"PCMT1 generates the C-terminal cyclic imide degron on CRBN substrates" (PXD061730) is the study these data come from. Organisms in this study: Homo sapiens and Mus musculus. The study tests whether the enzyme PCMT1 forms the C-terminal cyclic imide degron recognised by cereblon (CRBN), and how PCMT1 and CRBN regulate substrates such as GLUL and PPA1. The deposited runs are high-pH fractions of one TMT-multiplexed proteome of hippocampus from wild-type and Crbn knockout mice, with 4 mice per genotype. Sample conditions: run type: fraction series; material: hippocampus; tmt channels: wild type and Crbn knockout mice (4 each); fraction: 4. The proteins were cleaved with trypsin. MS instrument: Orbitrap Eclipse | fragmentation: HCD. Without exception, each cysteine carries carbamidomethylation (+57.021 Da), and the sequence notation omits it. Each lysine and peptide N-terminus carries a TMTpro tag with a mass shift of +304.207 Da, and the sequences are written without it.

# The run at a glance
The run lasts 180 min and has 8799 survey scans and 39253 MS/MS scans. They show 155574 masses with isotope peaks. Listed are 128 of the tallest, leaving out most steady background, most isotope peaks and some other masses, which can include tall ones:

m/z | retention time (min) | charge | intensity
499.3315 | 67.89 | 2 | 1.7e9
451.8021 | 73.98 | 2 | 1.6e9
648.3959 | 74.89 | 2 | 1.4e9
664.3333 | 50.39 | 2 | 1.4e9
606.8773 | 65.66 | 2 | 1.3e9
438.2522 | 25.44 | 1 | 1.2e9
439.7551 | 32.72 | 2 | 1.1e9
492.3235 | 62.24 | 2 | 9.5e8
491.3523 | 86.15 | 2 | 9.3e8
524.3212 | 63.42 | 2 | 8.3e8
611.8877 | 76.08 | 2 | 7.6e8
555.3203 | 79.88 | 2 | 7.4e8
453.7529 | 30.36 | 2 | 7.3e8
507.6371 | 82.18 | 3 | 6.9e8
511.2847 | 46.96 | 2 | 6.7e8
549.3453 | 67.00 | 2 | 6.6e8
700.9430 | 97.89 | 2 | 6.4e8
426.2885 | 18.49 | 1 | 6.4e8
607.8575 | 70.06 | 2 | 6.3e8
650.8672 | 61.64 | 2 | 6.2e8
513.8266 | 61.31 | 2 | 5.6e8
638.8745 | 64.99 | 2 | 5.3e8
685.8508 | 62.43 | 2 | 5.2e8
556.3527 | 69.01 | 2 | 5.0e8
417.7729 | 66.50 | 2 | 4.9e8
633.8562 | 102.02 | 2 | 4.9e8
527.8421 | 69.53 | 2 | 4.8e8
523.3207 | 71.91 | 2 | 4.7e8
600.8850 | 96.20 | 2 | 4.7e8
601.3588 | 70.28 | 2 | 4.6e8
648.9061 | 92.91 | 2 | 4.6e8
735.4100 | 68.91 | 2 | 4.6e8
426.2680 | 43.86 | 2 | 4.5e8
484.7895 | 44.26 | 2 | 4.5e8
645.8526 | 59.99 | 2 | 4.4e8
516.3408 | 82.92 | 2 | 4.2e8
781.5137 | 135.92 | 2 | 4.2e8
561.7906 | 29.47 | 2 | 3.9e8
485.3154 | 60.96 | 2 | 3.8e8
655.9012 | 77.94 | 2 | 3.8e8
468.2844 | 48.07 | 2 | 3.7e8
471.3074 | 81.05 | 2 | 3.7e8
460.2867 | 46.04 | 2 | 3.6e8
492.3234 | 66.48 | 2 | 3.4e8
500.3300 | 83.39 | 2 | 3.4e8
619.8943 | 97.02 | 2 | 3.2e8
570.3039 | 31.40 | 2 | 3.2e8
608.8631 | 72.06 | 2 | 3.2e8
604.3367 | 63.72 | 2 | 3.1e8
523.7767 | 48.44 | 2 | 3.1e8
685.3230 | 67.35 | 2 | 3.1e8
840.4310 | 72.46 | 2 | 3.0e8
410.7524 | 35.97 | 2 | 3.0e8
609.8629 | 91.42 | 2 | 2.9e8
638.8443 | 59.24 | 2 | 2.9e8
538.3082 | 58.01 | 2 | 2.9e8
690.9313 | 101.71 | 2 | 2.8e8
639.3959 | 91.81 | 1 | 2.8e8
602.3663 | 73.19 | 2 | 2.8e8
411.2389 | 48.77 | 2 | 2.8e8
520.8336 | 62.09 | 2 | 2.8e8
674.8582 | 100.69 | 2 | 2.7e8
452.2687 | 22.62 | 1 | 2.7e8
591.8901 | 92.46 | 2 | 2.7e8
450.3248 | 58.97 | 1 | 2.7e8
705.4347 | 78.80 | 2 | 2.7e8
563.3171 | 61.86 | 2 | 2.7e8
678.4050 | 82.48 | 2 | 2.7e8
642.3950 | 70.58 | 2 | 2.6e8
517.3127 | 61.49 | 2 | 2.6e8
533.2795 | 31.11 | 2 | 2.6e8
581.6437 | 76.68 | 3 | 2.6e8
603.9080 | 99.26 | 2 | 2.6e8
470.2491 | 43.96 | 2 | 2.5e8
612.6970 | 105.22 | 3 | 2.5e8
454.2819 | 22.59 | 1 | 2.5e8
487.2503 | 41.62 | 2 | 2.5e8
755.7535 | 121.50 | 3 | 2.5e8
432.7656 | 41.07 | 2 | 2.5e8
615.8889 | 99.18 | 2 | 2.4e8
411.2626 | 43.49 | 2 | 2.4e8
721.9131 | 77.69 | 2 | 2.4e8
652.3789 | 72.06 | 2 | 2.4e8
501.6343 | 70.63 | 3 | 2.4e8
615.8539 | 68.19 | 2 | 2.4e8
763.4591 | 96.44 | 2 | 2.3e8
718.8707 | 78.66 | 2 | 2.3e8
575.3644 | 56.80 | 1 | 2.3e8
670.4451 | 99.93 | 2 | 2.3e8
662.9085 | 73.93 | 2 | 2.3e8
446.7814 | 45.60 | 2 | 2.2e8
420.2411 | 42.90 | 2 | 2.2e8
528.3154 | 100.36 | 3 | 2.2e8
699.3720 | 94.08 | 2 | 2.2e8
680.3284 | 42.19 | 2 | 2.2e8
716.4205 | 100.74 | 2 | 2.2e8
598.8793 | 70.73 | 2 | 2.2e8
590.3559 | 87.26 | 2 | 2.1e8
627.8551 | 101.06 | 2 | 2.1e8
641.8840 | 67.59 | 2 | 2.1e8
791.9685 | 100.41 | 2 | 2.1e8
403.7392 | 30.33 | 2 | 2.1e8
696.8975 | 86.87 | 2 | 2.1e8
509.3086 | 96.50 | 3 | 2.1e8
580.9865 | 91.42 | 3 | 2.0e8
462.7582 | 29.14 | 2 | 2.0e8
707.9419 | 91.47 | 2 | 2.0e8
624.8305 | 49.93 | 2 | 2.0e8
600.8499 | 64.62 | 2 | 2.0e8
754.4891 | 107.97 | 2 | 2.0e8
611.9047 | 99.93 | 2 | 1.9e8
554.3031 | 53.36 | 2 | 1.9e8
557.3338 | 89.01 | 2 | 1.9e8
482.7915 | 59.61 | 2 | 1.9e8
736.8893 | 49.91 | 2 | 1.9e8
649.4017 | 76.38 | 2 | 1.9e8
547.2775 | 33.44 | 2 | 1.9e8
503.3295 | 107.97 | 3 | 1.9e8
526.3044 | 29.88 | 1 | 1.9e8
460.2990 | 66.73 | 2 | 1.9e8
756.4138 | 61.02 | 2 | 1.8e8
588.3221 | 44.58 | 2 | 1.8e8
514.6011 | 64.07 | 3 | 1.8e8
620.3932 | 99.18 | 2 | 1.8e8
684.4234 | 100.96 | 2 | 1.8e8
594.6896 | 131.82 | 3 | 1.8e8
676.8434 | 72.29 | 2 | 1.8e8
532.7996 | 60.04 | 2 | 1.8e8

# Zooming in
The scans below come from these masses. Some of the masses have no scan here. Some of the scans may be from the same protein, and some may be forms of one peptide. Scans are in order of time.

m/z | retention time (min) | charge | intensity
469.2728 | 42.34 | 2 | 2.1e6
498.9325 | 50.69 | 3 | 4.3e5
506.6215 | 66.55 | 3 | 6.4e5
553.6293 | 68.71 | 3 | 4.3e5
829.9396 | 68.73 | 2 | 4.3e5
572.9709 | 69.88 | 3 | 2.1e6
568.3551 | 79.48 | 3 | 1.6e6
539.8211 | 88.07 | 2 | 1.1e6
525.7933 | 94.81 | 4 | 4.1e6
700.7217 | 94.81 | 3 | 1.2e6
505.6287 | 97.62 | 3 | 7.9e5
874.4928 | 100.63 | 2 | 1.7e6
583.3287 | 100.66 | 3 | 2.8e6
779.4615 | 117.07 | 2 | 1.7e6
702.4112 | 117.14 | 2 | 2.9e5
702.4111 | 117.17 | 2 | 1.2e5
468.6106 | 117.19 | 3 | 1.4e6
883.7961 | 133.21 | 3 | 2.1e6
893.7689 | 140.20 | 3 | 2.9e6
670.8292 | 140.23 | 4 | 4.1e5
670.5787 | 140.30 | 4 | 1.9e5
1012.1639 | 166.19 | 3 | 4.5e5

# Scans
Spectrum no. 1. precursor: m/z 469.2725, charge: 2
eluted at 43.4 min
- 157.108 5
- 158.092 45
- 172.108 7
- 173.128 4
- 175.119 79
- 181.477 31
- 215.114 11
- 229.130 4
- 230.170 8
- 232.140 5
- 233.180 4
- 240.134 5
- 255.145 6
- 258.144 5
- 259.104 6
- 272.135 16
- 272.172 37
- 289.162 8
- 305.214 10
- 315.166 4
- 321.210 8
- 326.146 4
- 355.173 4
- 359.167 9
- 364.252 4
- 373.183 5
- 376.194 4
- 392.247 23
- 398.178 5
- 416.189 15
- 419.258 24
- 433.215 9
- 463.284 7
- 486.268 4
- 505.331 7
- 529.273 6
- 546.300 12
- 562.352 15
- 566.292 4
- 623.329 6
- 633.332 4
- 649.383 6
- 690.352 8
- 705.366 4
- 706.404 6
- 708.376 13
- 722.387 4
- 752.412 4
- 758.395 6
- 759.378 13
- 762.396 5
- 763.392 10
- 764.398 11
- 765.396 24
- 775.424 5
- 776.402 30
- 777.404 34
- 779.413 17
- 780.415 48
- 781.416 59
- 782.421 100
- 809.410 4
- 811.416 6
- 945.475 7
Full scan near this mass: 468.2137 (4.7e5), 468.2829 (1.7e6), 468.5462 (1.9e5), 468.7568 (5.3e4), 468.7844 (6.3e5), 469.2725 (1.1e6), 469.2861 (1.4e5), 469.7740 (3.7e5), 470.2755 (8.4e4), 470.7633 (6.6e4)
Ranking:
1. SLGSGGR	confident
From: Cadherin EGF LAG seven-pass G-type receptor 2 (Celsr2, Q9R0M0)
Annotated peaks:
- 157.108 5 y1-H2O
- 158.092 45 y1-NH3
- 172.108 7 ?
- 173.128 4 ?
- 175.119 79 y1
- 181.477 31 ?
- 215.114 11 y2-NH3
- 229.130 4 ?
- 230.170 8 ?
- 232.140 5 y2
- 233.180 4 ?
- 240.134 5 LGS-H2O internal
- 255.145 6 ?
- 258.144 5 LGS internal
- 259.104 6 GSGG internal
- 272.135 16 y3-NH3
- 272.172 37 ?
- 289.162 8 y3
- 305.214 10 tag ion
- 315.166 4 LGSG internal
- 321.210 8 ?
- 326.146 4 ?
- 355.173 4 ?
- 359.167 9 y4-NH3
- 364.252 4 a1
- 373.183 5 ?
- 376.194 4 y4
- 392.247 23 b1
- 398.178 5 ?
- 416.189 15 y5-NH3
- 419.258 24 ?
- 433.215 9 y5
- 463.284 7 ?
- 486.268 4 ?
- 505.331 7 b2
- 529.273 6 y6-NH3
- 546.300 12 y6
- 562.352 15 b3
- 566.292 4 ?
- 623.329 6 ?
- 633.332 4 ?
- 649.383 6 b4
- 690.352 8 ?
- 705.366 4 ?
- 706.404 6 b5
- 708.376 13 ?
- 722.387 4 ?
- 752.412 4 ?
- 758.395 6 ?
- 759.378 13 ?
- 762.396 5 ?
- 763.392 10 ?
- 764.398 11 ?
- 765.396 24 ?
- 775.424 5 ?
- 776.402 30 ?
- 777.404 34 ?
- 779.413 17 ?
- 780.415 48 ?
- 781.416 59 ?
- 782.421 100 ?
- 809.410 4 ?
- 811.416 6 ?
- 945.475 7 ?

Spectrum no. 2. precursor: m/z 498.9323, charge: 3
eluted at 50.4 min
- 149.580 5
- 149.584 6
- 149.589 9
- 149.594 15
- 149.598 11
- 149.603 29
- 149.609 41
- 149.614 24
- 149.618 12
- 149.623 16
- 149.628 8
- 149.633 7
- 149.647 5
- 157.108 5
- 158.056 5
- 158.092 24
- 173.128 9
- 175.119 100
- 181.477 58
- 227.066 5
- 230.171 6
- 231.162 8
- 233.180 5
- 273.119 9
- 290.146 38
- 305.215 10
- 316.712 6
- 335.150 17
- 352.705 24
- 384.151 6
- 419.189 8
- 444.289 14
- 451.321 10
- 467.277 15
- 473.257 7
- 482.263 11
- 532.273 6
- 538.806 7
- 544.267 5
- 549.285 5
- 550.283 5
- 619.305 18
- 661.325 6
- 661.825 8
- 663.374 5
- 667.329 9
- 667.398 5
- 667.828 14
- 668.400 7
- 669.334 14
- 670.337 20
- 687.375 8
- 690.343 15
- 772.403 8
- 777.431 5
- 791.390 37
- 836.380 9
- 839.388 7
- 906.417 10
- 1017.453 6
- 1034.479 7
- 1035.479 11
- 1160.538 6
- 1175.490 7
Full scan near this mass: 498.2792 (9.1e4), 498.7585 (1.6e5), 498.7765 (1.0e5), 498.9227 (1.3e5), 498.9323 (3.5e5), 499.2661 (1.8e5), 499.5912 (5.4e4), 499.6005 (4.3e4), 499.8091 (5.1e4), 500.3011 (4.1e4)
Ranking:
1. RQDTASLEDR	confident
From: Zinc finger protein neuro-d4 (Dpf1, Q9QX66)
Annotated peaks:
- 149.580 5 ?
- 149.584 6 ?
- 149.589 9 ?
- 149.594 15 ?
- 149.598 11 ?
- 149.603 29 ?
- 149.609 41 ?
- 149.614 24 ?
- 149.618 12 ?
- 149.623 16 ?
- 149.628 8 ?
- 149.633 7 ?
- 149.647 5 ?
- 157.108 5 y1-H2O
- 158.056 5 ?
- 158.092 24 y1-NH3
- 173.128 9 ?
- 175.119 100 y1
- 181.477 58 ?
- 227.066 5 ?
- 230.171 6 ?
- 231.162 8 b1 2+
- 233.180 5 ?
- 273.119 9 y2-NH3
- 290.146 38 y2
- 305.215 10 tag ion
- 316.712 6 ?
- 335.150 17 ?
- 352.705 24 b3 2+
- 384.151 6 ?
- 419.189 8 y3
- 444.289 14 ?
- 451.321 10 ?
- 467.277 15 ?
- 473.257 7 b6-H2O 2+
- 482.263 11 b6 2+
- 532.273 6 y4
- 538.806 7 b7 2+
- 544.267 5 ?
- 549.285 5 ?
- 550.283 5 ?
- 619.305 18 y5
- 661.325 6 ?
- 661.825 8 ?
- 663.374 5 ?
- 667.329 9 ?
- 667.398 5 ?
- 667.828 14 ?
- 668.400 7 ?
- 669.334 14 ?
- 670.337 20 ?
- 687.375 8 b3-NH3
- 690.343 15 y6
- 772.403 8 ?
- 777.431 5 ?
- 791.390 37 y7
- 836.380 9 ?
- 839.388 7 ?
- 906.417 10 y8
- 1017.453 6 y9-NH3
- 1034.479 7 y9
- 1035.479 11 ?
- 1160.538 6 ?
- 1175.490 7 ?

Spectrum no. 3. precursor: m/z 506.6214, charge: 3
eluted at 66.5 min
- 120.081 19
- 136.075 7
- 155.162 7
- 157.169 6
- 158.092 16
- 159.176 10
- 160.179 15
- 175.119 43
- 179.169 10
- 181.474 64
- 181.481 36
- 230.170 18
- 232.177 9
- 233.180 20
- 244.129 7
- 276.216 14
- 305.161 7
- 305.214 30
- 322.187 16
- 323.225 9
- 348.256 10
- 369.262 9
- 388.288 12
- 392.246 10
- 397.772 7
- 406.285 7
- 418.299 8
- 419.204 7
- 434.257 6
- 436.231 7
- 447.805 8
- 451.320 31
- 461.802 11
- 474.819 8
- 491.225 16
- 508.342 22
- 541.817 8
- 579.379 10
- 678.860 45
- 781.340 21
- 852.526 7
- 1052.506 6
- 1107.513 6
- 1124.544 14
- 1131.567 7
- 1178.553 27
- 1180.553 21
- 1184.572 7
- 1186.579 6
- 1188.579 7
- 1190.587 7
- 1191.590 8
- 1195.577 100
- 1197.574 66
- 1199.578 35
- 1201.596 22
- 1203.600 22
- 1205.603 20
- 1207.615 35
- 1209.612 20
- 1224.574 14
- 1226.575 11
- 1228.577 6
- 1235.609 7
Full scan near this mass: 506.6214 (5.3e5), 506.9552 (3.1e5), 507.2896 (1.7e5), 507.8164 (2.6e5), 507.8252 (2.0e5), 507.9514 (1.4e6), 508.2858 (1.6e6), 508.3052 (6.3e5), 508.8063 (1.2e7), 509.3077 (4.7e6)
Ranking:
1. KGQCNFR	confident
From: Neural cell adhesion molecule L1 (L1cam, P11627)
Annotated peaks:
- 120.081 19 immonium F
- 136.075 7 ?
- 155.162 7 ?
- 157.169 6 ?
- 158.092 16 y1-NH3
- 159.176 10 ?
- 160.179 15 ?
- 175.119 43 y1
- 179.169 10 ?
- 181.474 64 ?
- 181.481 36 ?
- 230.170 18 ?
- 232.177 9 ?
- 233.180 20 ?
- 244.129 7 ?
- 276.216 14 ?
- 305.161 7 y2-NH3
- 305.214 30 tag ion
- 322.187 16 y2
- 323.225 9 ?
- 348.256 10 ?
- 369.262 9 b1 2+
- 388.288 12 ?
- 392.246 10 ?
- 397.772 7 b2 2+
- 406.285 7 ?
- 418.299 8 ?
- 419.204 7 y3-NH3
- 434.257 6 ?
- 436.231 7 y3
- 447.805 8 ?
- 451.320 31 ?
- 461.802 11 b3 2+
- 474.819 8 ?
- 491.225 16 ?
- 508.342 22 ?
- 541.817 8 b4 2+
- 579.379 10 ?
- 678.860 45 ?
- 781.340 21 y6
- 852.526 7 ?
- 1052.506 6 ?
- 1107.513 6 ?
- 1124.544 14 ?
- 1131.567 7 ?
- 1178.553 27 ?
- 1180.553 21 ?
- 1184.572 7 ?
- 1186.579 6 ?
- 1188.579 7 ?
- 1190.587 7 ?
- 1191.590 8 ?
- 1195.577 100 ?
- 1197.574 66 ?
- 1199.578 35 ?
- 1201.596 22 ?
- 1203.600 22 ?
- 1205.603 20 ?
- 1207.615 35 ?
- 1209.612 20 ?
- 1224.574 14 ?
- 1226.575 11 ?
- 1228.577 6 ?
- 1235.609 7 ?

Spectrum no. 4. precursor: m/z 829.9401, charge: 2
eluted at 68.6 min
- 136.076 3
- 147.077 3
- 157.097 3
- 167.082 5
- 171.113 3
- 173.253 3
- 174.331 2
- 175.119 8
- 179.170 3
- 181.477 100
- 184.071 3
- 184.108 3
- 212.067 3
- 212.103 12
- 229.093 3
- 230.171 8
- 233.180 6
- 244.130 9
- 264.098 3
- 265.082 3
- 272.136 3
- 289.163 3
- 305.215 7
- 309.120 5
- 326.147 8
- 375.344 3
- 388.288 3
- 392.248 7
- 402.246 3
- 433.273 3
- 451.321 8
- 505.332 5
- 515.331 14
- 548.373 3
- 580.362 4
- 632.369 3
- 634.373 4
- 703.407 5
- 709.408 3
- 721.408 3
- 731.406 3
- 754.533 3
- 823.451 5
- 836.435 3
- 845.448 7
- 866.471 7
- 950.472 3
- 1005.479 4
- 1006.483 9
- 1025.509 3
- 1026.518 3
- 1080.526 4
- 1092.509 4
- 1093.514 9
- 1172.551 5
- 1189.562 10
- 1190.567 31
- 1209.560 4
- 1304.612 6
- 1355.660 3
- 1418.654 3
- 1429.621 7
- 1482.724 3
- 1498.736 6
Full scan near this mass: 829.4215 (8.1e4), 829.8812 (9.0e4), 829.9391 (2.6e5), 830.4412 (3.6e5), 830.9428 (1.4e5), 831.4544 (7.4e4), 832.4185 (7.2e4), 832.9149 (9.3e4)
Ranking:
1. SLESDNEEK	confident
From: Neural cell adhesion molecule L1 (L1cam, P11627)
Annotated peaks:
- 136.076 3 ?
- 147.077 3 ?
- 157.097 3 ?
- 167.082 5 ?
- 171.113 3 ?
- 173.253 3 ?
- 174.331 2 ?
- 175.119 8 ?
- 179.170 3 ?
- 181.477 100 ?
- 184.071 3 ?
- 184.108 3 ?
- 212.067 3 ?
- 212.103 12 ?
- 229.093 3 ?
- 230.171 8 ?
- 233.180 6 ?
- 244.130 9 ?
- 264.098 3 ?
- 265.082 3 ?
- 272.136 3 ?
- 289.163 3 ?
- 305.215 7 tag ion
- 309.120 5 ?
- 326.147 8 ?
- 375.344 3 ?
- 388.288 3 ?
- 392.248 7 b1
- 402.246 3 ?
- 433.273 3 ?
- 451.321 8 y1
- 505.332 5 b2
- 515.331 14 ?
- 548.373 3 ?
- 580.362 4 y2
- 632.369 3 ?
- 634.373 4 b3
- 703.407 5 ?
- 709.408 3 y3
- 721.408 3 b4
- 731.406 3 ?
- 754.533 3 ?
- 823.451 5 y4
- 836.435 3 b5
- 845.448 7 ?
- 866.471 7 ?
- 950.472 3 b6
- 1005.479 4 ?
- 1006.483 9 ?
- 1025.509 3 y6
- 1026.518 3 y6 isotope
- 1080.526 4 ?
- 1092.509 4 ?
- 1093.514 9 ?
- 1172.551 5 ?
- 1189.562 10 ?
- 1190.567 31 ?
- 1209.560 4 ?
- 1304.612 6 ?
- 1355.660 3 ?
- 1418.654 3 ?
- 1429.621 7 ?
- 1482.724 3 ?
- 1498.736 6 ?

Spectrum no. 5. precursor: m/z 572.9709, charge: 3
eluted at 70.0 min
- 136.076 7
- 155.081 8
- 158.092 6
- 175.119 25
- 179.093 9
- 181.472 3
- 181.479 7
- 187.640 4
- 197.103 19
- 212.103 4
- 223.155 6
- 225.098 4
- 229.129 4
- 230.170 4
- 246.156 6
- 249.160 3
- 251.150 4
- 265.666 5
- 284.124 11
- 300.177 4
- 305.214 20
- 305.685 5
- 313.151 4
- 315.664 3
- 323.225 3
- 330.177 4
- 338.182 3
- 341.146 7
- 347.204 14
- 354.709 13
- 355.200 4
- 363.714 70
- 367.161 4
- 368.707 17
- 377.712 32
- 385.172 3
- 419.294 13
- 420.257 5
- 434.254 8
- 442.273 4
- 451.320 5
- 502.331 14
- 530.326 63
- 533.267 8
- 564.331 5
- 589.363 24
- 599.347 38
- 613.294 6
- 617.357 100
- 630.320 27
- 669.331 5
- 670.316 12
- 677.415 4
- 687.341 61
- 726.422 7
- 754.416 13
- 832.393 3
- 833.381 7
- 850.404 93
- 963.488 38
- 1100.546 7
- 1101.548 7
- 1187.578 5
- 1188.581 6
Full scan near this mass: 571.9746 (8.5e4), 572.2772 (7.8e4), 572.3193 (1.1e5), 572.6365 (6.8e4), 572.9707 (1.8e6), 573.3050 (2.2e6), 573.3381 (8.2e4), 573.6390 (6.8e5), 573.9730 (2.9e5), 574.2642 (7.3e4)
Ranking:
1. PQSHLYGPGETAR	confident
From: Neural cell adhesion molecule L1 (L1cam, P11627)
Annotated peaks:
- 136.076 7 immonium Y
- 155.081 8 GP internal
- 158.092 6 y1-NH3
- 175.119 25 y1
- 179.093 9 ?
- 181.472 3 ?
- 181.479 7 ?
- 187.640 4 ?
- 197.103 19 SH-CO internal
- 212.103 4 GPG internal
- 223.155 6 HL-CO internal
- 225.098 4 SH internal
- 229.129 4 y2-NH3
- 230.170 4 ?
- 246.156 6 y2
- 249.160 3 ?
- 251.150 4 HL internal
- 265.666 5 ?
- 284.124 11 PGE internal
- 300.177 4 ?
- 305.214 20 tag ion
- 305.685 5 ?
- 313.151 4 ?
- 315.664 3 y6 2+
- 323.225 3 ?
- 330.177 4 y3-NH3
- 338.182 3 SHL internal
- 341.146 7 GPGE internal
- 347.204 14 y3
- 354.709 13 ?
- 355.200 4 ?
- 363.714 70 ?
- 367.161 4 ?
- 368.707 17 b4-H2O 2+
- 377.712 32 b4 2+
- 385.172 3 PGET internal
- 419.294 13 ?
- 420.257 5 ?
- 434.254 8 b5 2+
- 442.273 4 ?
- 451.320 5 ?
- 502.331 14 a2
- 530.326 63 b2
- 533.267 8 y5
- 564.331 5 ?
- 589.363 24 a3
- 599.347 38 b3-H2O
- 613.294 6 y6-NH3
- 617.357 100 b3
- 630.320 27 y6
- 669.331 5 y7-H2O
- 670.316 12 y7-NH3
- 677.415 4 ?
- 687.341 61 y7
- 726.422 7 a4
- 754.416 13 b4
- 832.393 3 y8-H2O
- 833.381 7 y8-NH3
- 850.404 93 y8
- 963.488 38 y9
- 1100.546 7 y10
- 1101.548 7 y10 isotope
- 1187.578 5 y11
- 1188.581 6 y11 isotope

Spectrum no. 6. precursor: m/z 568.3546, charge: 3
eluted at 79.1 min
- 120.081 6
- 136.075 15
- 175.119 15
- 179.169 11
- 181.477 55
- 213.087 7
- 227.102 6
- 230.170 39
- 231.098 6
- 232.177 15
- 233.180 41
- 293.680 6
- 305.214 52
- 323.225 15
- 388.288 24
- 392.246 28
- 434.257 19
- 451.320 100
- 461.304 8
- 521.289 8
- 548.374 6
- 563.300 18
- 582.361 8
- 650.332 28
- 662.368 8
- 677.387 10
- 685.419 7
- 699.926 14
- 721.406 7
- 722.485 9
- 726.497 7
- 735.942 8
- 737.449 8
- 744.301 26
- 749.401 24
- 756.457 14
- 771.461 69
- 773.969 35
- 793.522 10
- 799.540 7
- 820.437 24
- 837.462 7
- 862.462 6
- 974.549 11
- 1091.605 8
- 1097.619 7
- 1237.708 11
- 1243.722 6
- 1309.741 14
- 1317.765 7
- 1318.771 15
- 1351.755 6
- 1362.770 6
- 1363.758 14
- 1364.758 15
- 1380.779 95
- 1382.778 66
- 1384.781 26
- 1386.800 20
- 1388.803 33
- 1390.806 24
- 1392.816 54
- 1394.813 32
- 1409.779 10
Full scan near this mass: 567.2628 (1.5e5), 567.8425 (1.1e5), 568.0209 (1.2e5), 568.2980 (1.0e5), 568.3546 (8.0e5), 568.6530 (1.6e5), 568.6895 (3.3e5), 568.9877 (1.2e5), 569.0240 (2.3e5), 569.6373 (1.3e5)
Ranking:
1. SEEVAKK	confident
From: Stromal membrane-associated protein 1 (Smap1, Q91VZ6)
Annotated peaks:
- 120.081 6 ?
- 136.075 15 ?
- 175.119 15 ?
- 179.169 11 ?
- 181.477 55 ?
- 213.087 7 ?
- 227.102 6 ?
- 230.170 39 ?
- 231.098 6 ?
- 232.177 15 ?
- 233.180 41 ?
- 293.680 6 ?
- 305.214 52 tag ion
- 323.225 15 ?
- 388.288 24 ?
- 392.246 28 b1
- 434.257 19 ?
- 451.320 100 y1
- 461.304 8 ?
- 521.289 8 b2
- 548.374 6 ?
- 563.300 18 ?
- 582.361 8 ?
- 650.332 28 b3
- 662.368 8 ?
- 677.387 10 ?
- 685.419 7 ?
- 699.926 14 ?
- 721.406 7 a4
- 722.485 9 ?
- 726.497 7 ?
- 735.942 8 ?
- 737.449 8 ?
- 744.301 26 ?
- 749.401 24 b4
- 756.457 14 ?
- 771.461 69 ?
- 773.969 35 ?
- 793.522 10 ?
- 799.540 7 ?
- 820.437 24 b5
- 837.462 7 ?
- 862.462 6 ?
- 974.549 11 ?
- 1091.605 8 ?
- 1097.619 7 ?
- 1237.708 11 ?
- 1243.722 6 ?
- 1309.741 14 ?
- 1317.765 7 ?
- 1318.771 15 ?
- 1351.755 6 ?
- 1362.770 6 ?
- 1363.758 14 ?
- 1364.758 15 ?
- 1380.779 95 ?
- 1382.778 66 ?
- 1384.781 26 ?
- 1386.800 20 ?
- 1388.803 33 ?
- 1390.806 24 ?
- 1392.816 54 ?
- 1394.813 32 ?
- 1409.779 10 ?

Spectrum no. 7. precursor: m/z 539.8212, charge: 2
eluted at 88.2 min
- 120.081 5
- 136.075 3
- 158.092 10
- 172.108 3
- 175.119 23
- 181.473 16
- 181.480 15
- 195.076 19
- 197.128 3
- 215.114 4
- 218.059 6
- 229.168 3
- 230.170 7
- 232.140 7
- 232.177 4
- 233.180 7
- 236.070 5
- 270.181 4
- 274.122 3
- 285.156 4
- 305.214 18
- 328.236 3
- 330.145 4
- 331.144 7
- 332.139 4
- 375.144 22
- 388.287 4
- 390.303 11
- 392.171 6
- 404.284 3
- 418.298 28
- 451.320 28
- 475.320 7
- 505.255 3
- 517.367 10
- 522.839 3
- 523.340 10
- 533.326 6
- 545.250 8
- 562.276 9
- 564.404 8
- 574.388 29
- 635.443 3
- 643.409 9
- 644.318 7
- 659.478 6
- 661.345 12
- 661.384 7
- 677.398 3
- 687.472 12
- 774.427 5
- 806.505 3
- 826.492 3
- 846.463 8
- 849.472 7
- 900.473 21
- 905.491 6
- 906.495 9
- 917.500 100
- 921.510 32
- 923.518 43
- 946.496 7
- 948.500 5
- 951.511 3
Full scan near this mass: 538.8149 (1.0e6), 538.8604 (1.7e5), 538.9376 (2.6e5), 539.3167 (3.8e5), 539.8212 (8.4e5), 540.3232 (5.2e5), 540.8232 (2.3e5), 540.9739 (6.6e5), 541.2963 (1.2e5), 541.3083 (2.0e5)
Ranking:
1. LVGLCGR	confident
From: Serine/threonine-protein kinase VRK3 (Vrk3, Q8K3G5)
Annotated peaks:
- 120.081 5 ?
- 136.075 3 ?
- 158.092 10 y1-NH3
- 172.108 3 ?
- 175.119 23 y1
- 181.473 16 ?
- 181.480 15 ?
- 195.076 19 ?
- 197.128 3 ?
- 215.114 4 y2-NH3
- 218.059 6 ?
- 229.168 3 ?
- 230.170 7 ?
- 232.140 7 y2
- 232.177 4 ?
- 233.180 7 ?
- 236.070 5 ?
- 270.181 4 VGL internal
- 274.122 3 ?
- 285.156 4 ?
- 305.214 18 tag ion
- 328.236 3 ?
- 330.145 4 ?
- 331.144 7 GLC internal
- 332.139 4 ?
- 375.144 22 y3-NH3
- 388.287 4 ?
- 390.303 11 a1
- 392.171 6 y3
- 404.284 3 ?
- 418.298 28 b1
- 451.320 28 ?
- 475.320 7 ?
- 505.255 3 y4
- 517.367 10 b2
- 522.839 3 ?
- 523.340 10 ?
- 533.326 6 ?
- 545.250 8 y5-NH3
- 562.276 9 y5
- 564.404 8 ?
- 574.388 29 b3
- 635.443 3 ?
- 643.409 9 ?
- 644.318 7 y6-NH3
- 659.478 6 a4
- 661.345 12 y6
- 661.384 7 ?
- 677.398 3 ?
- 687.472 12 b4
- 774.427 5 ?
- 806.505 3 ?
- 826.492 3 ?
- 846.463 8 ?
- 849.472 7 ?
- 900.473 21 ?
- 905.491 6 ?
- 906.495 9 ?
- 917.500 100 ?
- 921.510 32 ?
- 923.518 43 ?
- 946.496 7 ?
- 948.500 5 ?
- 951.511 3 ?

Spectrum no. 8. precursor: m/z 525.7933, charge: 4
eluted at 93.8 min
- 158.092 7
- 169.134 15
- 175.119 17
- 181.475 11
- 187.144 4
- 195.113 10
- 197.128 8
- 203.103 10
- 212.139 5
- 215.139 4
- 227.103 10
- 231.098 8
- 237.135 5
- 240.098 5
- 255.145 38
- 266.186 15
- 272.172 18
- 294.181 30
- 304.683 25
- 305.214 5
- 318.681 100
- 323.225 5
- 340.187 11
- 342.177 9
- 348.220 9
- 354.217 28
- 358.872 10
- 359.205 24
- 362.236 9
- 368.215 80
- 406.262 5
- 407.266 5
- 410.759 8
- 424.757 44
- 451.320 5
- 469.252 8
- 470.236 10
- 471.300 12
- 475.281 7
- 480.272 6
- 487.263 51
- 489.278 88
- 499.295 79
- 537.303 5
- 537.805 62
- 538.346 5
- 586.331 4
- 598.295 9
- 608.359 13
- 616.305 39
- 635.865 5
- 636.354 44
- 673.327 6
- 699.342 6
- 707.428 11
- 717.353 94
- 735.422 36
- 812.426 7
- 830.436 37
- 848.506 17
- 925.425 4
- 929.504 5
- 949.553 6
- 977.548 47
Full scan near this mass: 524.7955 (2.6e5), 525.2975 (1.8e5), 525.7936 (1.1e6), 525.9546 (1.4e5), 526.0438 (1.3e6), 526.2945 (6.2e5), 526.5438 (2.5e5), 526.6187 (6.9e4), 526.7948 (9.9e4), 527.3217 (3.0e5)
Ranking:
1. GHHVLEPPVITEQSPR	confident
From: Neural cell adhesion molecule L1 (L1cam, P11627)
Annotated peaks:
- 158.092 7 y1-NH3
- 169.134 15 PV-CO internal
- 175.119 17 y1
- 181.475 11 ?
- 187.144 4 IT-CO internal
- 195.113 10 PP internal
- 197.128 8 PV internal
- 203.103 10 TE-CO internal
- 212.139 5 ?
- 215.139 4 IT internal
- 227.103 10 EP internal
- 231.098 8 TE internal
- 237.135 5 HV internal
- 240.098 5 ?
- 255.145 38 y2-NH3
- 266.186 15 ?
- 272.172 18 y2
- 294.181 30 PPV internal
- 304.683 25 ?
- 305.214 5 tag ion
- 318.681 100 b3 2+
- 323.225 5 ?
- 340.187 11 LEP internal
- 342.177 9 y3-NH3
- 348.220 9 ?
- 354.217 28 ?
- 358.872 10 b7 3+
- 359.205 24 y3
- 362.236 9 b1
- 368.215 80 b4 2+
- 406.262 5 ?
- 407.266 5 PPVI internal
- 410.759 8 ?
- 424.757 44 b5 2+
- 451.320 5 ?
- 469.252 8 y4-H2O
- 470.236 10 y4-NH3
- 471.300 12 a2
- 475.281 7 ?
- 480.272 6 b6-H2O 2+
- 487.263 51 y4
- 489.278 88 b6 2+
- 499.295 79 b2
- 537.303 5 ?
- 537.805 62 b7 2+
- 538.346 5 ?
- 586.331 4 b8 2+
- 598.295 9 y5-H2O
- 608.359 13 a3
- 616.305 39 y5
- 635.865 5 b9 2+
- 636.354 44 b3
- 673.327 6 ?
- 699.342 6 y6-H2O
- 707.428 11 a4
- 717.353 94 y6
- 735.422 36 b4
- 812.426 7 y7-H2O
- 830.436 37 y7
- 848.506 17 b5
- 925.425 4 ?
- 929.504 5 y8
- 949.553 6 a6
- 977.548 47 b6

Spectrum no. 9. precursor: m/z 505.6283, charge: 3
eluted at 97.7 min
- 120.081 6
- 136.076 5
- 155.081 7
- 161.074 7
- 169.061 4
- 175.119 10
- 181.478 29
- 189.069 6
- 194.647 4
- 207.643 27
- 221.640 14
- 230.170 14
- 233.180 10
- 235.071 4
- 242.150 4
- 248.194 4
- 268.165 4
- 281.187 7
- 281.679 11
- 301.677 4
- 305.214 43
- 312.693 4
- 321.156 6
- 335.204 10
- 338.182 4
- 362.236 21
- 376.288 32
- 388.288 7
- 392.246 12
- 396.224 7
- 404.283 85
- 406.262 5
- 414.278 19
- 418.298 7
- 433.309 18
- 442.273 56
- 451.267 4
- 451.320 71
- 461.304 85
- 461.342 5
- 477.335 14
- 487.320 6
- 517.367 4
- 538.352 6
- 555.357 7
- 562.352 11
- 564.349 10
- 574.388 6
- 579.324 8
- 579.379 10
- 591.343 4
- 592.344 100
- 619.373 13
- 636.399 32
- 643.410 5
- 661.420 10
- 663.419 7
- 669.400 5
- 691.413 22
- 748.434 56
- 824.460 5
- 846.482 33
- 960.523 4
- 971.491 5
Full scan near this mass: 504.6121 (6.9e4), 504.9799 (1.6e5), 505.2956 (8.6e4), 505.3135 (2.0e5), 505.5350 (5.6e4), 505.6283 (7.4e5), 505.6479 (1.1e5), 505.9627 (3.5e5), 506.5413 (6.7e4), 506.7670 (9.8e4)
Ranking:
1. HLNPGLQLYR	confident
From: Arf-GAP with coiled-coil, ANK repeat and PH domain-containing protein 2 (Acap2, Q6ZQK5)
Annotated peaks:
- 120.081 6 ?
- 136.076 5 immonium Y
- 155.081 7 ?
- 161.074 7 ?
- 169.061 4 ?
- 175.119 10 y1
- 181.478 29 ?
- 189.069 6 ?
- 194.647 4 ?
- 207.643 27 ?
- 221.640 14 b1 2+
- 230.170 14 ?
- 233.180 10 ?
- 235.071 4 ?
- 242.150 4 ?
- 248.194 4 ?
- 268.165 4 PGL internal
- 281.187 7 ?
- 281.679 11 ?
- 301.677 4 ?
- 305.214 43 tag ion
- 312.693 4 ?
- 321.156 6 y2-NH3
- 335.204 10 b3 2+
- 338.182 4 y2
- 362.236 21 ?
- 376.288 32 ?
- 388.288 7 ?
- 392.246 12 ?
- 396.224 7 PGLQ internal
- 404.283 85 ?
- 406.262 5 ?
- 414.278 19 a1
- 418.298 7 ?
- 433.309 18 ?
- 442.273 56 b1
- 451.267 4 y3
- 451.320 71 ?
- 461.304 85 ?
- 461.342 5 ?
- 477.335 14 ?
- 487.320 6 ?
- 517.367 4 ?
- 538.352 6 ?
- 555.357 7 b2
- 562.352 11 ?
- 564.349 10 ?
- 574.388 6 ?
- 579.324 8 y4
- 579.379 10 ?
- 591.343 4 ?
- 592.344 100 ?
- 619.373 13 ?
- 636.399 32 ?
- 643.410 5 ?
- 661.420 10 ?
- 663.419 7 ?
- 669.400 5 b3
- 691.413 22 ?
- 748.434 56 ?
- 824.460 5 ?
- 846.482 33 y7
- 960.523 4 y8
- 971.491 5 ?

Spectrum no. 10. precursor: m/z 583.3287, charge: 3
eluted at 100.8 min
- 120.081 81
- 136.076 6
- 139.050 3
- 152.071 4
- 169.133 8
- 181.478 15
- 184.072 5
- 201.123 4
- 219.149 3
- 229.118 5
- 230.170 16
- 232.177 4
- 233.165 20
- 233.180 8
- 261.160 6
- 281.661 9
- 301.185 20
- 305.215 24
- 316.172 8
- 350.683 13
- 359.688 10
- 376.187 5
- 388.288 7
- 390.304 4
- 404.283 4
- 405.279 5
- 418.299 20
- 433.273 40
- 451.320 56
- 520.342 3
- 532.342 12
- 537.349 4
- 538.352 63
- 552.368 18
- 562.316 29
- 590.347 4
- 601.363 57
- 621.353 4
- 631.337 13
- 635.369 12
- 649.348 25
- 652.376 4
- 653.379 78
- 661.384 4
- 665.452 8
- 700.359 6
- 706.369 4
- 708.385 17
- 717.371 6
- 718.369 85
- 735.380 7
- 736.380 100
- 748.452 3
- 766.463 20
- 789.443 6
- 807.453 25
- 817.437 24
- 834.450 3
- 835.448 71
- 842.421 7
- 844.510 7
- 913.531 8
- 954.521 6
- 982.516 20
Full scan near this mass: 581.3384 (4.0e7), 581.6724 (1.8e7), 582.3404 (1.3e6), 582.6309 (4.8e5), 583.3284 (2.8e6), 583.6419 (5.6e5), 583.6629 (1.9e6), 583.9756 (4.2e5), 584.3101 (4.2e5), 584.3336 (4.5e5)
Ranking:
1. QESSVFLDSK	confident
From: Arf-GAP with coiled-coil, ANK repeat and PH domain-containing protein 2 (Acap2, Q6ZQK5)
Annotated peaks:
- 120.081 81 immonium F
- 136.076 6 ?
- 139.050 3 ?
- 152.071 4 ?
- 169.133 8 ?
- 181.478 15 ?
- 184.072 5 ?
- 201.123 4 LD-CO internal
- 219.149 3 ?
- 229.118 5 LD internal
- 230.170 16 ?
- 232.177 4 ?
- 233.165 20 FL-CO internal
- 233.180 8 ?
- 261.160 6 FL internal
- 281.661 9 ?
- 301.185 20 ?
- 305.215 24 tag ion
- 316.172 8 ?
- 350.683 13 ?
- 359.688 10 ?
- 376.187 5 FLD internal
- 388.288 7 ?
- 390.304 4 ?
- 404.283 4 ?
- 405.279 5 a1
- 418.299 20 ?
- 433.273 40 b1
- 451.320 56 y1
- 520.342 3 y2-H2O
- 532.342 12 ?
- 537.349 4 ?
- 538.352 63 y2
- 552.368 18 ?
- 562.316 29 b2
- 590.347 4 ?
- 601.363 57 ?
- 621.353 4 a3
- 631.337 13 b3-H2O
- 635.369 12 y3-H2O
- 649.348 25 b3
- 652.376 4 ?
- 653.379 78 y3
- 661.384 4 ?
- 665.452 8 ?
- 700.359 6 ?
- 706.369 4 ?
- 708.385 17 a4
- 717.371 6 ?
- 718.369 85 b4-H2O
- 735.380 7 ?
- 736.380 100 b4
- 748.452 3 y4-H2O
- 766.463 20 y4
- 789.443 6 ?
- 807.453 25 a5
- 817.437 24 b5-H2O
- 834.450 3 ?
- 835.448 71 b5
- 842.421 7 ?
- 844.510 7 ?
- 913.531 8 y5
- 954.521 6 a6
- 982.516 20 b6

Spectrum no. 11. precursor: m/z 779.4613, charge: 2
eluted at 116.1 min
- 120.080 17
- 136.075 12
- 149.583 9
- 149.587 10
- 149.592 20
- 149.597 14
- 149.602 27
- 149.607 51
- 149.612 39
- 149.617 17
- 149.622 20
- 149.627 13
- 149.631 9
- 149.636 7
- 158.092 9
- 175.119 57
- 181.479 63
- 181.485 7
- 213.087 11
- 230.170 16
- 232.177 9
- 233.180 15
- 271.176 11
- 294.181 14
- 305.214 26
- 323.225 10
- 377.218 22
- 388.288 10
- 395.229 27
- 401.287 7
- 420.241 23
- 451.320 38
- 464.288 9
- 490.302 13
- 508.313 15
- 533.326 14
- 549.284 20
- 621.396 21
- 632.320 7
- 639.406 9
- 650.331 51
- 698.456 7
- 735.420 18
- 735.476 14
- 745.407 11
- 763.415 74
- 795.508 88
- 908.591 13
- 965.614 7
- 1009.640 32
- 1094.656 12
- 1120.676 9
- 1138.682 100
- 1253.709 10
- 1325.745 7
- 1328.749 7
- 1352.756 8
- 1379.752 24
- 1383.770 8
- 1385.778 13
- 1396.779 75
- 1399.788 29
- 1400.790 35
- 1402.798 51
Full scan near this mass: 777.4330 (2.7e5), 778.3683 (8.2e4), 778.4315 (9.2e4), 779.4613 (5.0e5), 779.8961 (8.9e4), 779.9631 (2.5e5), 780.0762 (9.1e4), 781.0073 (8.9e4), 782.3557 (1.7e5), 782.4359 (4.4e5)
Ranking:
1. DETIPPVTILR	confident
From: Acyl-coenzyme A thioesterase 1 (Acot1, O55137)
Annotated peaks:
- 120.080 17 ?
- 136.075 12 ?
- 149.583 9 ?
- 149.587 10 ?
- 149.592 20 ?
- 149.597 14 ?
- 149.602 27 ?
- 149.607 51 ?
- 149.612 39 ?
- 149.617 17 ?
- 149.622 20 ?
- 149.627 13 ?
- 149.631 9 ?
- 149.636 7 ?
- 158.092 9 y1-NH3
- 175.119 57 y1
- 181.479 63 ?
- 181.485 7 ?
- 213.087 11 ?
- 230.170 16 ?
- 232.177 9 ?
- 233.180 15 ?
- 271.176 11 y2-NH3
- 294.181 14 PPV internal
- 305.214 26 tag ion
- 323.225 10 ?
- 377.218 22 ?
- 388.288 10 ?
- 395.229 27 PPVT internal
- 401.287 7 y3
- 420.241 23 b1
- 451.320 38 ?
- 464.288 9 ?
- 490.302 13 ?
- 508.313 15 PPVTI internal
- 533.326 14 ?
- 549.284 20 b2
- 621.396 21 PPVTIL internal
- 632.320 7 b3-H2O
- 639.406 9 ?
- 650.331 51 b3
- 698.456 7 y6
- 735.420 18 a4
- 735.476 14 ?
- 745.407 11 b4-H2O
- 763.415 74 b4
- 795.508 88 y7
- 908.591 13 y8
- 965.614 7 ?
- 1009.640 32 y9
- 1094.656 12 ?
- 1120.676 9 y10-H2O
- 1138.682 100 y10
- 1253.709 10 ?
- 1325.745 7 ?
- 1328.749 7 ?
- 1352.756 8 ?
- 1379.752 24 ?
- 1383.770 8 ?
- 1385.778 13 ?
- 1396.779 75 ?
- 1399.788 29 ?
- 1400.790 35 ?
- 1402.798 51 ?

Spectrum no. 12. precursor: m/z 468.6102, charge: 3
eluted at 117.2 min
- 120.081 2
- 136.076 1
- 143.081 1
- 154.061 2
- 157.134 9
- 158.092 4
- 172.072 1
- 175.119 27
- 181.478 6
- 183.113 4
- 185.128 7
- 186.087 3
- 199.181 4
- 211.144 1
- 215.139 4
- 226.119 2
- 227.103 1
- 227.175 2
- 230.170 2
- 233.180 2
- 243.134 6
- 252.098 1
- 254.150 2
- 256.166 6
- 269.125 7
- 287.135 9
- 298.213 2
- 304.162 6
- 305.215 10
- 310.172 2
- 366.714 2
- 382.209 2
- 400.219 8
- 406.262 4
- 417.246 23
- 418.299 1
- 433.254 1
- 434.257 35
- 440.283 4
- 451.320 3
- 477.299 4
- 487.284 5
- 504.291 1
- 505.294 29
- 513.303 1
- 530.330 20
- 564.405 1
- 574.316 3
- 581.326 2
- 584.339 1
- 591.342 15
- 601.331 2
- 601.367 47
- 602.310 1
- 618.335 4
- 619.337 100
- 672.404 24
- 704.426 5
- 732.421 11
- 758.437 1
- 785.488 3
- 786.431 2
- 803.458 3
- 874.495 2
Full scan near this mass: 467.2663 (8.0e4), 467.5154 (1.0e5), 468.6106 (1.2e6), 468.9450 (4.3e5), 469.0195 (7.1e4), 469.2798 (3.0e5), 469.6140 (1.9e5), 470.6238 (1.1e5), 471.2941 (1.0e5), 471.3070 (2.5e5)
Ranking:
1. EANLAAIIER	confident
From: Stathmin-2 (Stmn2, P55821)
Annotated peaks:
- 120.081 2 ?
- 136.076 1 ?
- 143.081 1 AA internal
- 154.061 2 ?
- 157.134 9 LA-CO internal
- 158.092 4 y1-NH3
- 172.072 1 ?
- 175.119 27 y1
- 181.478 6 ?
- 183.113 4 ?
- 185.128 7 LA internal
- 186.087 3 AN internal
- 199.181 4 II-CO internal
- 211.144 1 ?
- 215.139 4 IE-CO internal
- 226.119 2 ?
- 227.103 1 ?
- 227.175 2 II internal
- 230.170 2 ?
- 233.180 2 ?
- 243.134 6 IE internal
- 252.098 1 ?
- 254.150 2 ?
- 256.166 6 LAA internal
- 269.125 7 ?
- 287.135 9 y2-NH3
- 298.213 2 AII internal
- 304.162 6 y2
- 305.215 10 tag ion
- 310.172 2 ?
- 366.714 2 ?
- 382.209 2 ?
- 400.219 8 y3-NH3
- 406.262 4 a1
- 417.246 23 y3
- 418.299 1 ?
- 433.254 1 ?
- 434.257 35 b1
- 440.283 4 ?
- 451.320 3 ?
- 477.299 4 a2
- 487.284 5 b2-H2O
- 504.291 1 ?
- 505.294 29 b2
- 513.303 1 y4-NH3
- 530.330 20 y4
- 564.405 1 ?
- 574.316 3 ?
- 581.326 2 ?
- 584.339 1 y5-NH3
- 591.342 15 a3
- 601.331 2 b3-H2O
- 601.367 47 y5
- 602.310 1 b3-NH3
- 618.335 4 ?
- 619.337 100 b3
- 672.404 24 y6
- 704.426 5 a4
- 732.421 11 b4
- 758.437 1 ?
- 785.488 3 y7
- 786.431 2 b5-NH3
- 803.458 3 b5
- 874.495 2 b6

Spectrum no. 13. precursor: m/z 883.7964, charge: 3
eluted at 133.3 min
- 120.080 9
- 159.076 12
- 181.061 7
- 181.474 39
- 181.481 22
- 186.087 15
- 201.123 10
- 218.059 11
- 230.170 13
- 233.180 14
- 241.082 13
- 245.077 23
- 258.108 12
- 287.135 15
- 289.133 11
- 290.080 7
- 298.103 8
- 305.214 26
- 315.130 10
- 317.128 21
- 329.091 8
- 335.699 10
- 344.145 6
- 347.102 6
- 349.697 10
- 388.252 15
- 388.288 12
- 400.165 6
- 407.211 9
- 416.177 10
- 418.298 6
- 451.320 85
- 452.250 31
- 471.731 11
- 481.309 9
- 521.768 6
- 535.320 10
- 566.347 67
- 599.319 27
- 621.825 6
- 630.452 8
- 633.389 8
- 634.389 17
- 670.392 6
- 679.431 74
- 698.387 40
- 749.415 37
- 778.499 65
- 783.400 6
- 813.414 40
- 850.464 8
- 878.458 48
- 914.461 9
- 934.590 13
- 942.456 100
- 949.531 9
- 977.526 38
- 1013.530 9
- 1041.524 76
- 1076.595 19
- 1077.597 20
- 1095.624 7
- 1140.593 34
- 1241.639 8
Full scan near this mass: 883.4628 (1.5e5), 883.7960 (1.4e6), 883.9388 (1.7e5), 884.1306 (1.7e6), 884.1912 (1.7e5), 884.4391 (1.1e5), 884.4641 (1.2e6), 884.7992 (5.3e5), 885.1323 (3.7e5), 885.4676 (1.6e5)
Ranking:
1. M[Oxidation]FVDEVVTGQECGVVLDK	confident
From: Alanine--tRNA ligase, cytoplasmic (Aars1, Q8BGQ7)
Annotated peaks:
- 120.080 9 immonium F
- 159.076 12 TG internal
- 181.061 7 ?
- 181.474 39 ?
- 181.481 22 ?
- 186.087 15 GQ internal
- 201.123 10 VT internal
- 218.059 11 CG internal
- 230.170 13 ?
- 233.180 14 ?
- 241.082 13 ?
- 245.077 23 DE internal
- 258.108 12 QE internal
- 287.135 15 TGQ internal
- 289.133 11 ?
- 290.080 7 EC internal
- 298.103 8 ?
- 305.214 26 tag ion
- 315.130 10 GQE internal
- 317.128 21 CGV internal
- 329.091 8 ECG-H2O internal
- 335.699 10 ?
- 344.145 6 VDE internal
- 347.102 6 ECG internal
- 349.697 10 ?
- 388.252 15 ?
- 388.288 12 ?
- 400.165 6 ?
- 407.211 9 ?
- 416.177 10 TGQE internal
- 418.298 6 ?
- 451.320 85 y1
- 452.250 31 b1
- 471.731 11 ?
- 481.309 9 ?
- 521.768 6 ?
- 535.320 10 b2-CH4SO
- 566.347 67 y2
- 599.319 27 b2
- 621.825 6 ?
- 630.452 8 ?
- 633.389 8 ?
- 634.389 17 b3-CH4SO
- 670.392 6 a3
- 679.431 74 y3
- 698.387 40 b3
- 749.415 37 b4-CH4SO
- 778.499 65 y4
- 783.400 6 ?
- 813.414 40 b4
- 850.464 8 ?
- 878.458 48 b5-CH4SO
- 914.461 9 a5
- 934.590 13 y6
- 942.456 100 b5
- 949.531 9 ?
- 977.526 38 b6-CH4SO
- 1013.530 9 a6
- 1041.524 76 b6
- 1076.595 19 b7-CH4SO
- 1077.597 20 y7-NH3
- 1095.624 7 ?
- 1140.593 34 b7
- 1241.639 8 b8

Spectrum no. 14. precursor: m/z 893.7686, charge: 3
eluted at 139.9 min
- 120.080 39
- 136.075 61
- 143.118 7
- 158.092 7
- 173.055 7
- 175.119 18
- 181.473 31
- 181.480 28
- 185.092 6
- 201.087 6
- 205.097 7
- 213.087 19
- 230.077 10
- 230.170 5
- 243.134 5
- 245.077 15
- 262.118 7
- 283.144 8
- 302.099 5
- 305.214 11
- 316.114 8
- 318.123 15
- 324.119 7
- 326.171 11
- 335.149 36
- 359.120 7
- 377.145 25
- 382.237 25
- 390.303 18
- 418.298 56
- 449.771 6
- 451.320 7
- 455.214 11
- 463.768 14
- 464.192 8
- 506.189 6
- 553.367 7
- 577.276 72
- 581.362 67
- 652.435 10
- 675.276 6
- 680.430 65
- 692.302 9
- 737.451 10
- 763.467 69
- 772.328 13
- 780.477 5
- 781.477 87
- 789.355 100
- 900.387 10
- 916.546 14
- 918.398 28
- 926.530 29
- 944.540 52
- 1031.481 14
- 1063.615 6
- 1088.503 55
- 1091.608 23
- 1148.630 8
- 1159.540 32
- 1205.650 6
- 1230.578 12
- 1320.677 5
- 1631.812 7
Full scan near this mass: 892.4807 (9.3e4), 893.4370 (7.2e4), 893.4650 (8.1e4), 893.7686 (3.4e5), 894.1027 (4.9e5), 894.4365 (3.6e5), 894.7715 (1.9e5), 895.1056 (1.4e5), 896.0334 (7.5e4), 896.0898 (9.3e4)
Ranking:
1. LYVTYFGGDEAAGLEPDLECR	confident
From: Alanine--tRNA ligase, cytoplasmic (Aars1, Q8BGQ7)
Annotated peaks:
- 120.080 39 immonium F
- 136.075 61 immonium Y
- 143.118 7 ?
- 158.092 7 y1-NH3
- 173.055 7 GD internal
- 175.119 18 y1
- 181.473 31 ?
- 181.480 28 ?
- 185.092 6 PD-CO internal
- 201.087 6 EA internal
- 205.097 7 FG internal
- 213.087 19 PD internal
- 230.077 10 GGD internal
- 230.170 5 ?
- 243.134 5 LE internal
- 245.077 15 DE internal
- 262.118 7 FGG internal
- 283.144 8 ?
- 302.099 5 GDE internal
- 305.214 11 tag ion
- 316.114 8 DEA internal
- 318.123 15 y2-NH3
- 324.119 7 ?
- 326.171 11 PDL internal
- 335.149 36 y2
- 359.120 7 GGDE internal
- 377.145 25 FGGD internal
- 382.237 25 ?
- 390.303 18 a1
- 418.298 56 b1
- 449.771 6 ?
- 451.320 7 ?
- 455.214 11 LEPD internal
- 463.768 14 ?
- 464.192 8 y3
- 506.189 6 ?
- 553.367 7 a2
- 577.276 72 y4
- 581.362 67 b2
- 652.435 10 a3
- 675.276 6 y5-NH3
- 680.430 65 b3
- 692.302 9 y5
- 737.451 10 ?
- 763.467 69 b4-H2O
- 772.328 13 y6-NH3
- 780.477 5 ?
- 781.477 87 b4
- 789.355 100 y6
- 900.387 10 y7-H2O
- 916.546 14 a5
- 918.398 28 y7
- 926.530 29 b5-H2O
- 944.540 52 b5
- 1031.481 14 y8
- 1063.615 6 a6
- 1088.503 55 y9
- 1091.608 23 b6
- 1148.630 8 b7
- 1159.540 32 y10
- 1205.650 6 b8
- 1230.578 12 y11
- 1320.677 5 b9
- 1631.812 7 ?

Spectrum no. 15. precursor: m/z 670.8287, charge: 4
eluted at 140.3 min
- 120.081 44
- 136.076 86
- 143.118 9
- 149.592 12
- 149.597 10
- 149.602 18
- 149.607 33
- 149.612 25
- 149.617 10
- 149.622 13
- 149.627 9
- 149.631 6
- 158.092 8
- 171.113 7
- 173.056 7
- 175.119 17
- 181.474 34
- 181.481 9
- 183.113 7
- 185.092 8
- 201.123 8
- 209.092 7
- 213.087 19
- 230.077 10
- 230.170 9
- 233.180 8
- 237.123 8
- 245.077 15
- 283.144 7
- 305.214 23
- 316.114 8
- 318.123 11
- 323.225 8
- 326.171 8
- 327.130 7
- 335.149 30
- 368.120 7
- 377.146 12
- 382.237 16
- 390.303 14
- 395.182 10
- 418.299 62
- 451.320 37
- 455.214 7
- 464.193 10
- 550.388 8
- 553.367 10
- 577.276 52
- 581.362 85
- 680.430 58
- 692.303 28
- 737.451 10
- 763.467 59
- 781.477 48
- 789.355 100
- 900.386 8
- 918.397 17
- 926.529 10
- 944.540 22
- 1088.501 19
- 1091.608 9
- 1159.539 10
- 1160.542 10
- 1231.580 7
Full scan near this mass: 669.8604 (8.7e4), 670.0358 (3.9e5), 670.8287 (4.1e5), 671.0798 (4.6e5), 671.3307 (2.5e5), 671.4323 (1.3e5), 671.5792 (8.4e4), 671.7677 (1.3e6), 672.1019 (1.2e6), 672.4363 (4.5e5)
Ranking:
1. LYVTYFGGDEAAGLEPDLECR isolated at M+1	confident
From: Alanine--tRNA ligase, cytoplasmic (Aars1, Q8BGQ7)
Annotated peaks:
- 120.081 44 immonium F
- 136.076 86 immonium Y
- 143.118 9 GL-CO internal
- 149.592 12 ?
- 149.597 10 ?
- 149.602 18 ?
- 149.607 33 ?
- 149.612 25 ?
- 149.617 10 ?
- 149.622 13 ?
- 149.627 9 ?
- 149.631 6 ?
- 158.092 8 y1-NH3
- 171.113 7 GL internal
- 173.056 7 GD internal
- 175.119 17 y1
- 181.474 34 ?
- 181.481 9 ?
- 183.113 7 VT-H2O internal
- 185.092 8 PD-CO internal
- 201.123 8 VT internal
- 209.092 7 ?
- 213.087 19 PD internal
- 230.077 10 GGD internal
- 230.170 9 ?
- 233.180 8 ?
- 237.123 8 ?
- 245.077 15 DE internal
- 283.144 7 ?
- 305.214 23 tag ion
- 316.114 8 DEA internal
- 318.123 11 y2-NH3
- 323.225 8 ?
- 326.171 8 PDL internal
- 327.130 7 ?
- 335.149 30 y2
- 368.120 7 ?
- 377.146 12 FGGD internal
- 382.237 16 ?
- 390.303 14 a1
- 395.182 10 y6 2+
- 418.299 62 b1
- 451.320 37 ?
- 455.214 7 LEPD internal
- 464.193 10 y3
- 550.388 8 ?
- 553.367 10 a2
- 577.276 52 y4
- 581.362 85 b2
- 680.430 58 b3
- 692.303 28 y5
- 737.451 10 ?
- 763.467 59 b4-H2O
- 781.477 48 b4
- 789.355 100 y6
- 900.386 8 y7-H2O
- 918.397 17 y7
- 926.529 10 b5-H2O
- 944.540 22 b5
- 1088.501 19 y9
- 1091.608 9 b6
- 1159.539 10 y10
- 1160.542 10 y10 isotope
- 1231.580 7 ?

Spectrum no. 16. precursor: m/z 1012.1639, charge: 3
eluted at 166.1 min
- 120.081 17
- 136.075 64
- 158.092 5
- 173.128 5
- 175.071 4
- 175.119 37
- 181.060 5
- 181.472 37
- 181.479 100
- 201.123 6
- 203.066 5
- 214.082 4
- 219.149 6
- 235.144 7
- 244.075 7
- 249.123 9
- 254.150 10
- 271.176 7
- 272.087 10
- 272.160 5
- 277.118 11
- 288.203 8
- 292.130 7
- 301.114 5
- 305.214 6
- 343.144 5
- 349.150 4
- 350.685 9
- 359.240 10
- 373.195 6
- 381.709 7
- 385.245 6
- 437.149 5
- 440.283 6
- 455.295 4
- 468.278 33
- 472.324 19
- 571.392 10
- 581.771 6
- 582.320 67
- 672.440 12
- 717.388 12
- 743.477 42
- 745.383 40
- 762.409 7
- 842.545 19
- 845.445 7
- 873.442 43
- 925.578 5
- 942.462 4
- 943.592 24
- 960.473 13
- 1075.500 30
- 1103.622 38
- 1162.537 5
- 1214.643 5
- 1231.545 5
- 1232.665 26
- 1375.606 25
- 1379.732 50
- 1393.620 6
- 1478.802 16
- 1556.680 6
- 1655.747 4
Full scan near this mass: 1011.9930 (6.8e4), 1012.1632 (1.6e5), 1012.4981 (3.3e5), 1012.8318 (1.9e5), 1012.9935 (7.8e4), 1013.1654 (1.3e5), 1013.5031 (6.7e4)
Ranking:
1. YNYQSDSSGSYVFECTVATVLALR	confident
From: Alanine--tRNA ligase, cytoplasmic (Aars1, Q8BGQ7)
Annotated peaks:
- 120.081 17 immonium F
- 136.075 64 immonium Y
- 158.092 5 y1-NH3
- 173.128 5 TV-CO internal
- 175.071 4 SS internal
- 175.119 37 y1
- 181.060 5 ?
- 181.472 37 ?
- 181.479 100 ?
- 201.123 6 TV internal
- 203.066 5 SD internal
- 214.082 4 ?
- 219.149 6 ?
- 235.144 7 ?
- 244.075 7 ?
- 249.123 9 FE-CO internal
- 254.150 10 TVA-H2O internal
- 271.176 7 y2-NH3
- 272.087 10 ?
- 272.160 5 TVA internal
- 277.118 11 FE internal
- 288.203 8 y2
- 292.130 7 YQ internal
- 301.114 5 ?
- 305.214 6 tag ion
- 343.144 5 ?
- 349.150 4 ?
- 350.685 9 ?
- 359.240 10 y3
- 373.195 6 ?
- 381.709 7 ?
- 385.245 6 ATVL internal
- 437.149 5 FEC internal
- 440.283 6 a1
- 455.295 4 y4-NH3
- 468.278 33 b1
- 472.324 19 y4
- 571.392 10 y5
- 581.771 6 ?
- 582.320 67 b2
- 672.440 12 y6
- 717.388 12 a3
- 743.477 42 y7
- 745.383 40 b3
- 762.409 7 ?
- 842.545 19 y8
- 845.445 7 a4
- 873.442 43 b4
- 925.578 5 y9-H2O
- 942.462 4 b5-H2O
- 943.592 24 y9
- 960.473 13 b5
- 1075.500 30 b6
- 1103.622 38 y10
- 1162.537 5 b7
- 1214.643 5 ?
- 1231.545 5 b8-H2O
- 1232.665 26 y11
- 1375.606 25 b10-H2O
- 1379.732 50 y12
- 1393.620 6 b10
- 1478.802 16 y13
- 1556.680 6 b11
- 1655.747 4 b12

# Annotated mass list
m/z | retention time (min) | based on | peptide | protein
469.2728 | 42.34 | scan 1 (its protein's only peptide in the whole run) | SLGSGGR | Celsr2 (rests on one peptide)
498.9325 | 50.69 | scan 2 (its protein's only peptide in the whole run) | RQDTASLEDR | Dpf1 (rests on one peptide)
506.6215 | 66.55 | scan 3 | KGQCNFR | L1cam
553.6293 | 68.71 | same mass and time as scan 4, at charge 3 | SLESDNEEK | L1cam
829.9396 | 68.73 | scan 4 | SLESDNEEK | L1cam
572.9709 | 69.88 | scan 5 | PQSHLYGPGETAR | L1cam
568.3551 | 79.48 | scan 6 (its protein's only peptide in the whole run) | SEEVAKK | Smap1 (rests on one peptide)
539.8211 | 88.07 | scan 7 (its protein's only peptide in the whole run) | LVGLCGR | Vrk3 (rests on one peptide)
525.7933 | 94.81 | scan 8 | GHHVLEPPVITEQSPR | L1cam
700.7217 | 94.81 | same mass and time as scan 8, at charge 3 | GHHVLEPPVITEQSPR | L1cam
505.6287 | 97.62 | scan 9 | HLNPGLQLYR | Acap2
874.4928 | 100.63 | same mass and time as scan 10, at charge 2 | QESSVFLDSK | Acap2
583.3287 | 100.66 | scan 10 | QESSVFLDSK | Acap2
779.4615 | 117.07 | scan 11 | DETIPPVTILR | Acot1
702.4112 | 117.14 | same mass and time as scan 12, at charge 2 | EANLAAIIER | Stmn2
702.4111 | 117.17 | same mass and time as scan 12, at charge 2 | EANLAAIIER | Stmn2
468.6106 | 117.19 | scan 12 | EANLAAIIER | Stmn2
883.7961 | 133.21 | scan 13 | M[Oxidation]FVDEVVTGQECGVVLDK | Aars1
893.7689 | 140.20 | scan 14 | LYVTYFGGDEAAGLEPDLECR | Aars1
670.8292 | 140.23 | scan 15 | LYVTYFGGDEAAGLEPDLECR isolated at M+1 | Aars1
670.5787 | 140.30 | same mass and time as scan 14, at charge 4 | LYVTYFGGDEAAGLEPDLECR | Aars1
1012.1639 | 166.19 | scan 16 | YNYQSDSSGSYVFECTVATVLALR | Aars1

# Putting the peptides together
- Scans 3, 4, 5 and 8: 4 peptides of Neural cell adhesion molecule L1 (L1cam, P11627). These scans cover residues 28-43, 338-350, 1040-1046 and 1181-1189 of its 1260 residues.
- Scans 9 and 10: 2 peptides of Arf-GAP with coiled-coil, ANK repeat and PH domain-containing protein 2 (Acap2, Q6ZQK5). These scans cover residues 585-604 of its 770 residues.
- Scans 13, 14, 15 and 16: 3 peptides of Alanine--tRNA ligase, cytoplasmic (Aars1, Q8BGQ7). These scans cover residues 133-153, 487-510 and 514-531 of its 968 residues.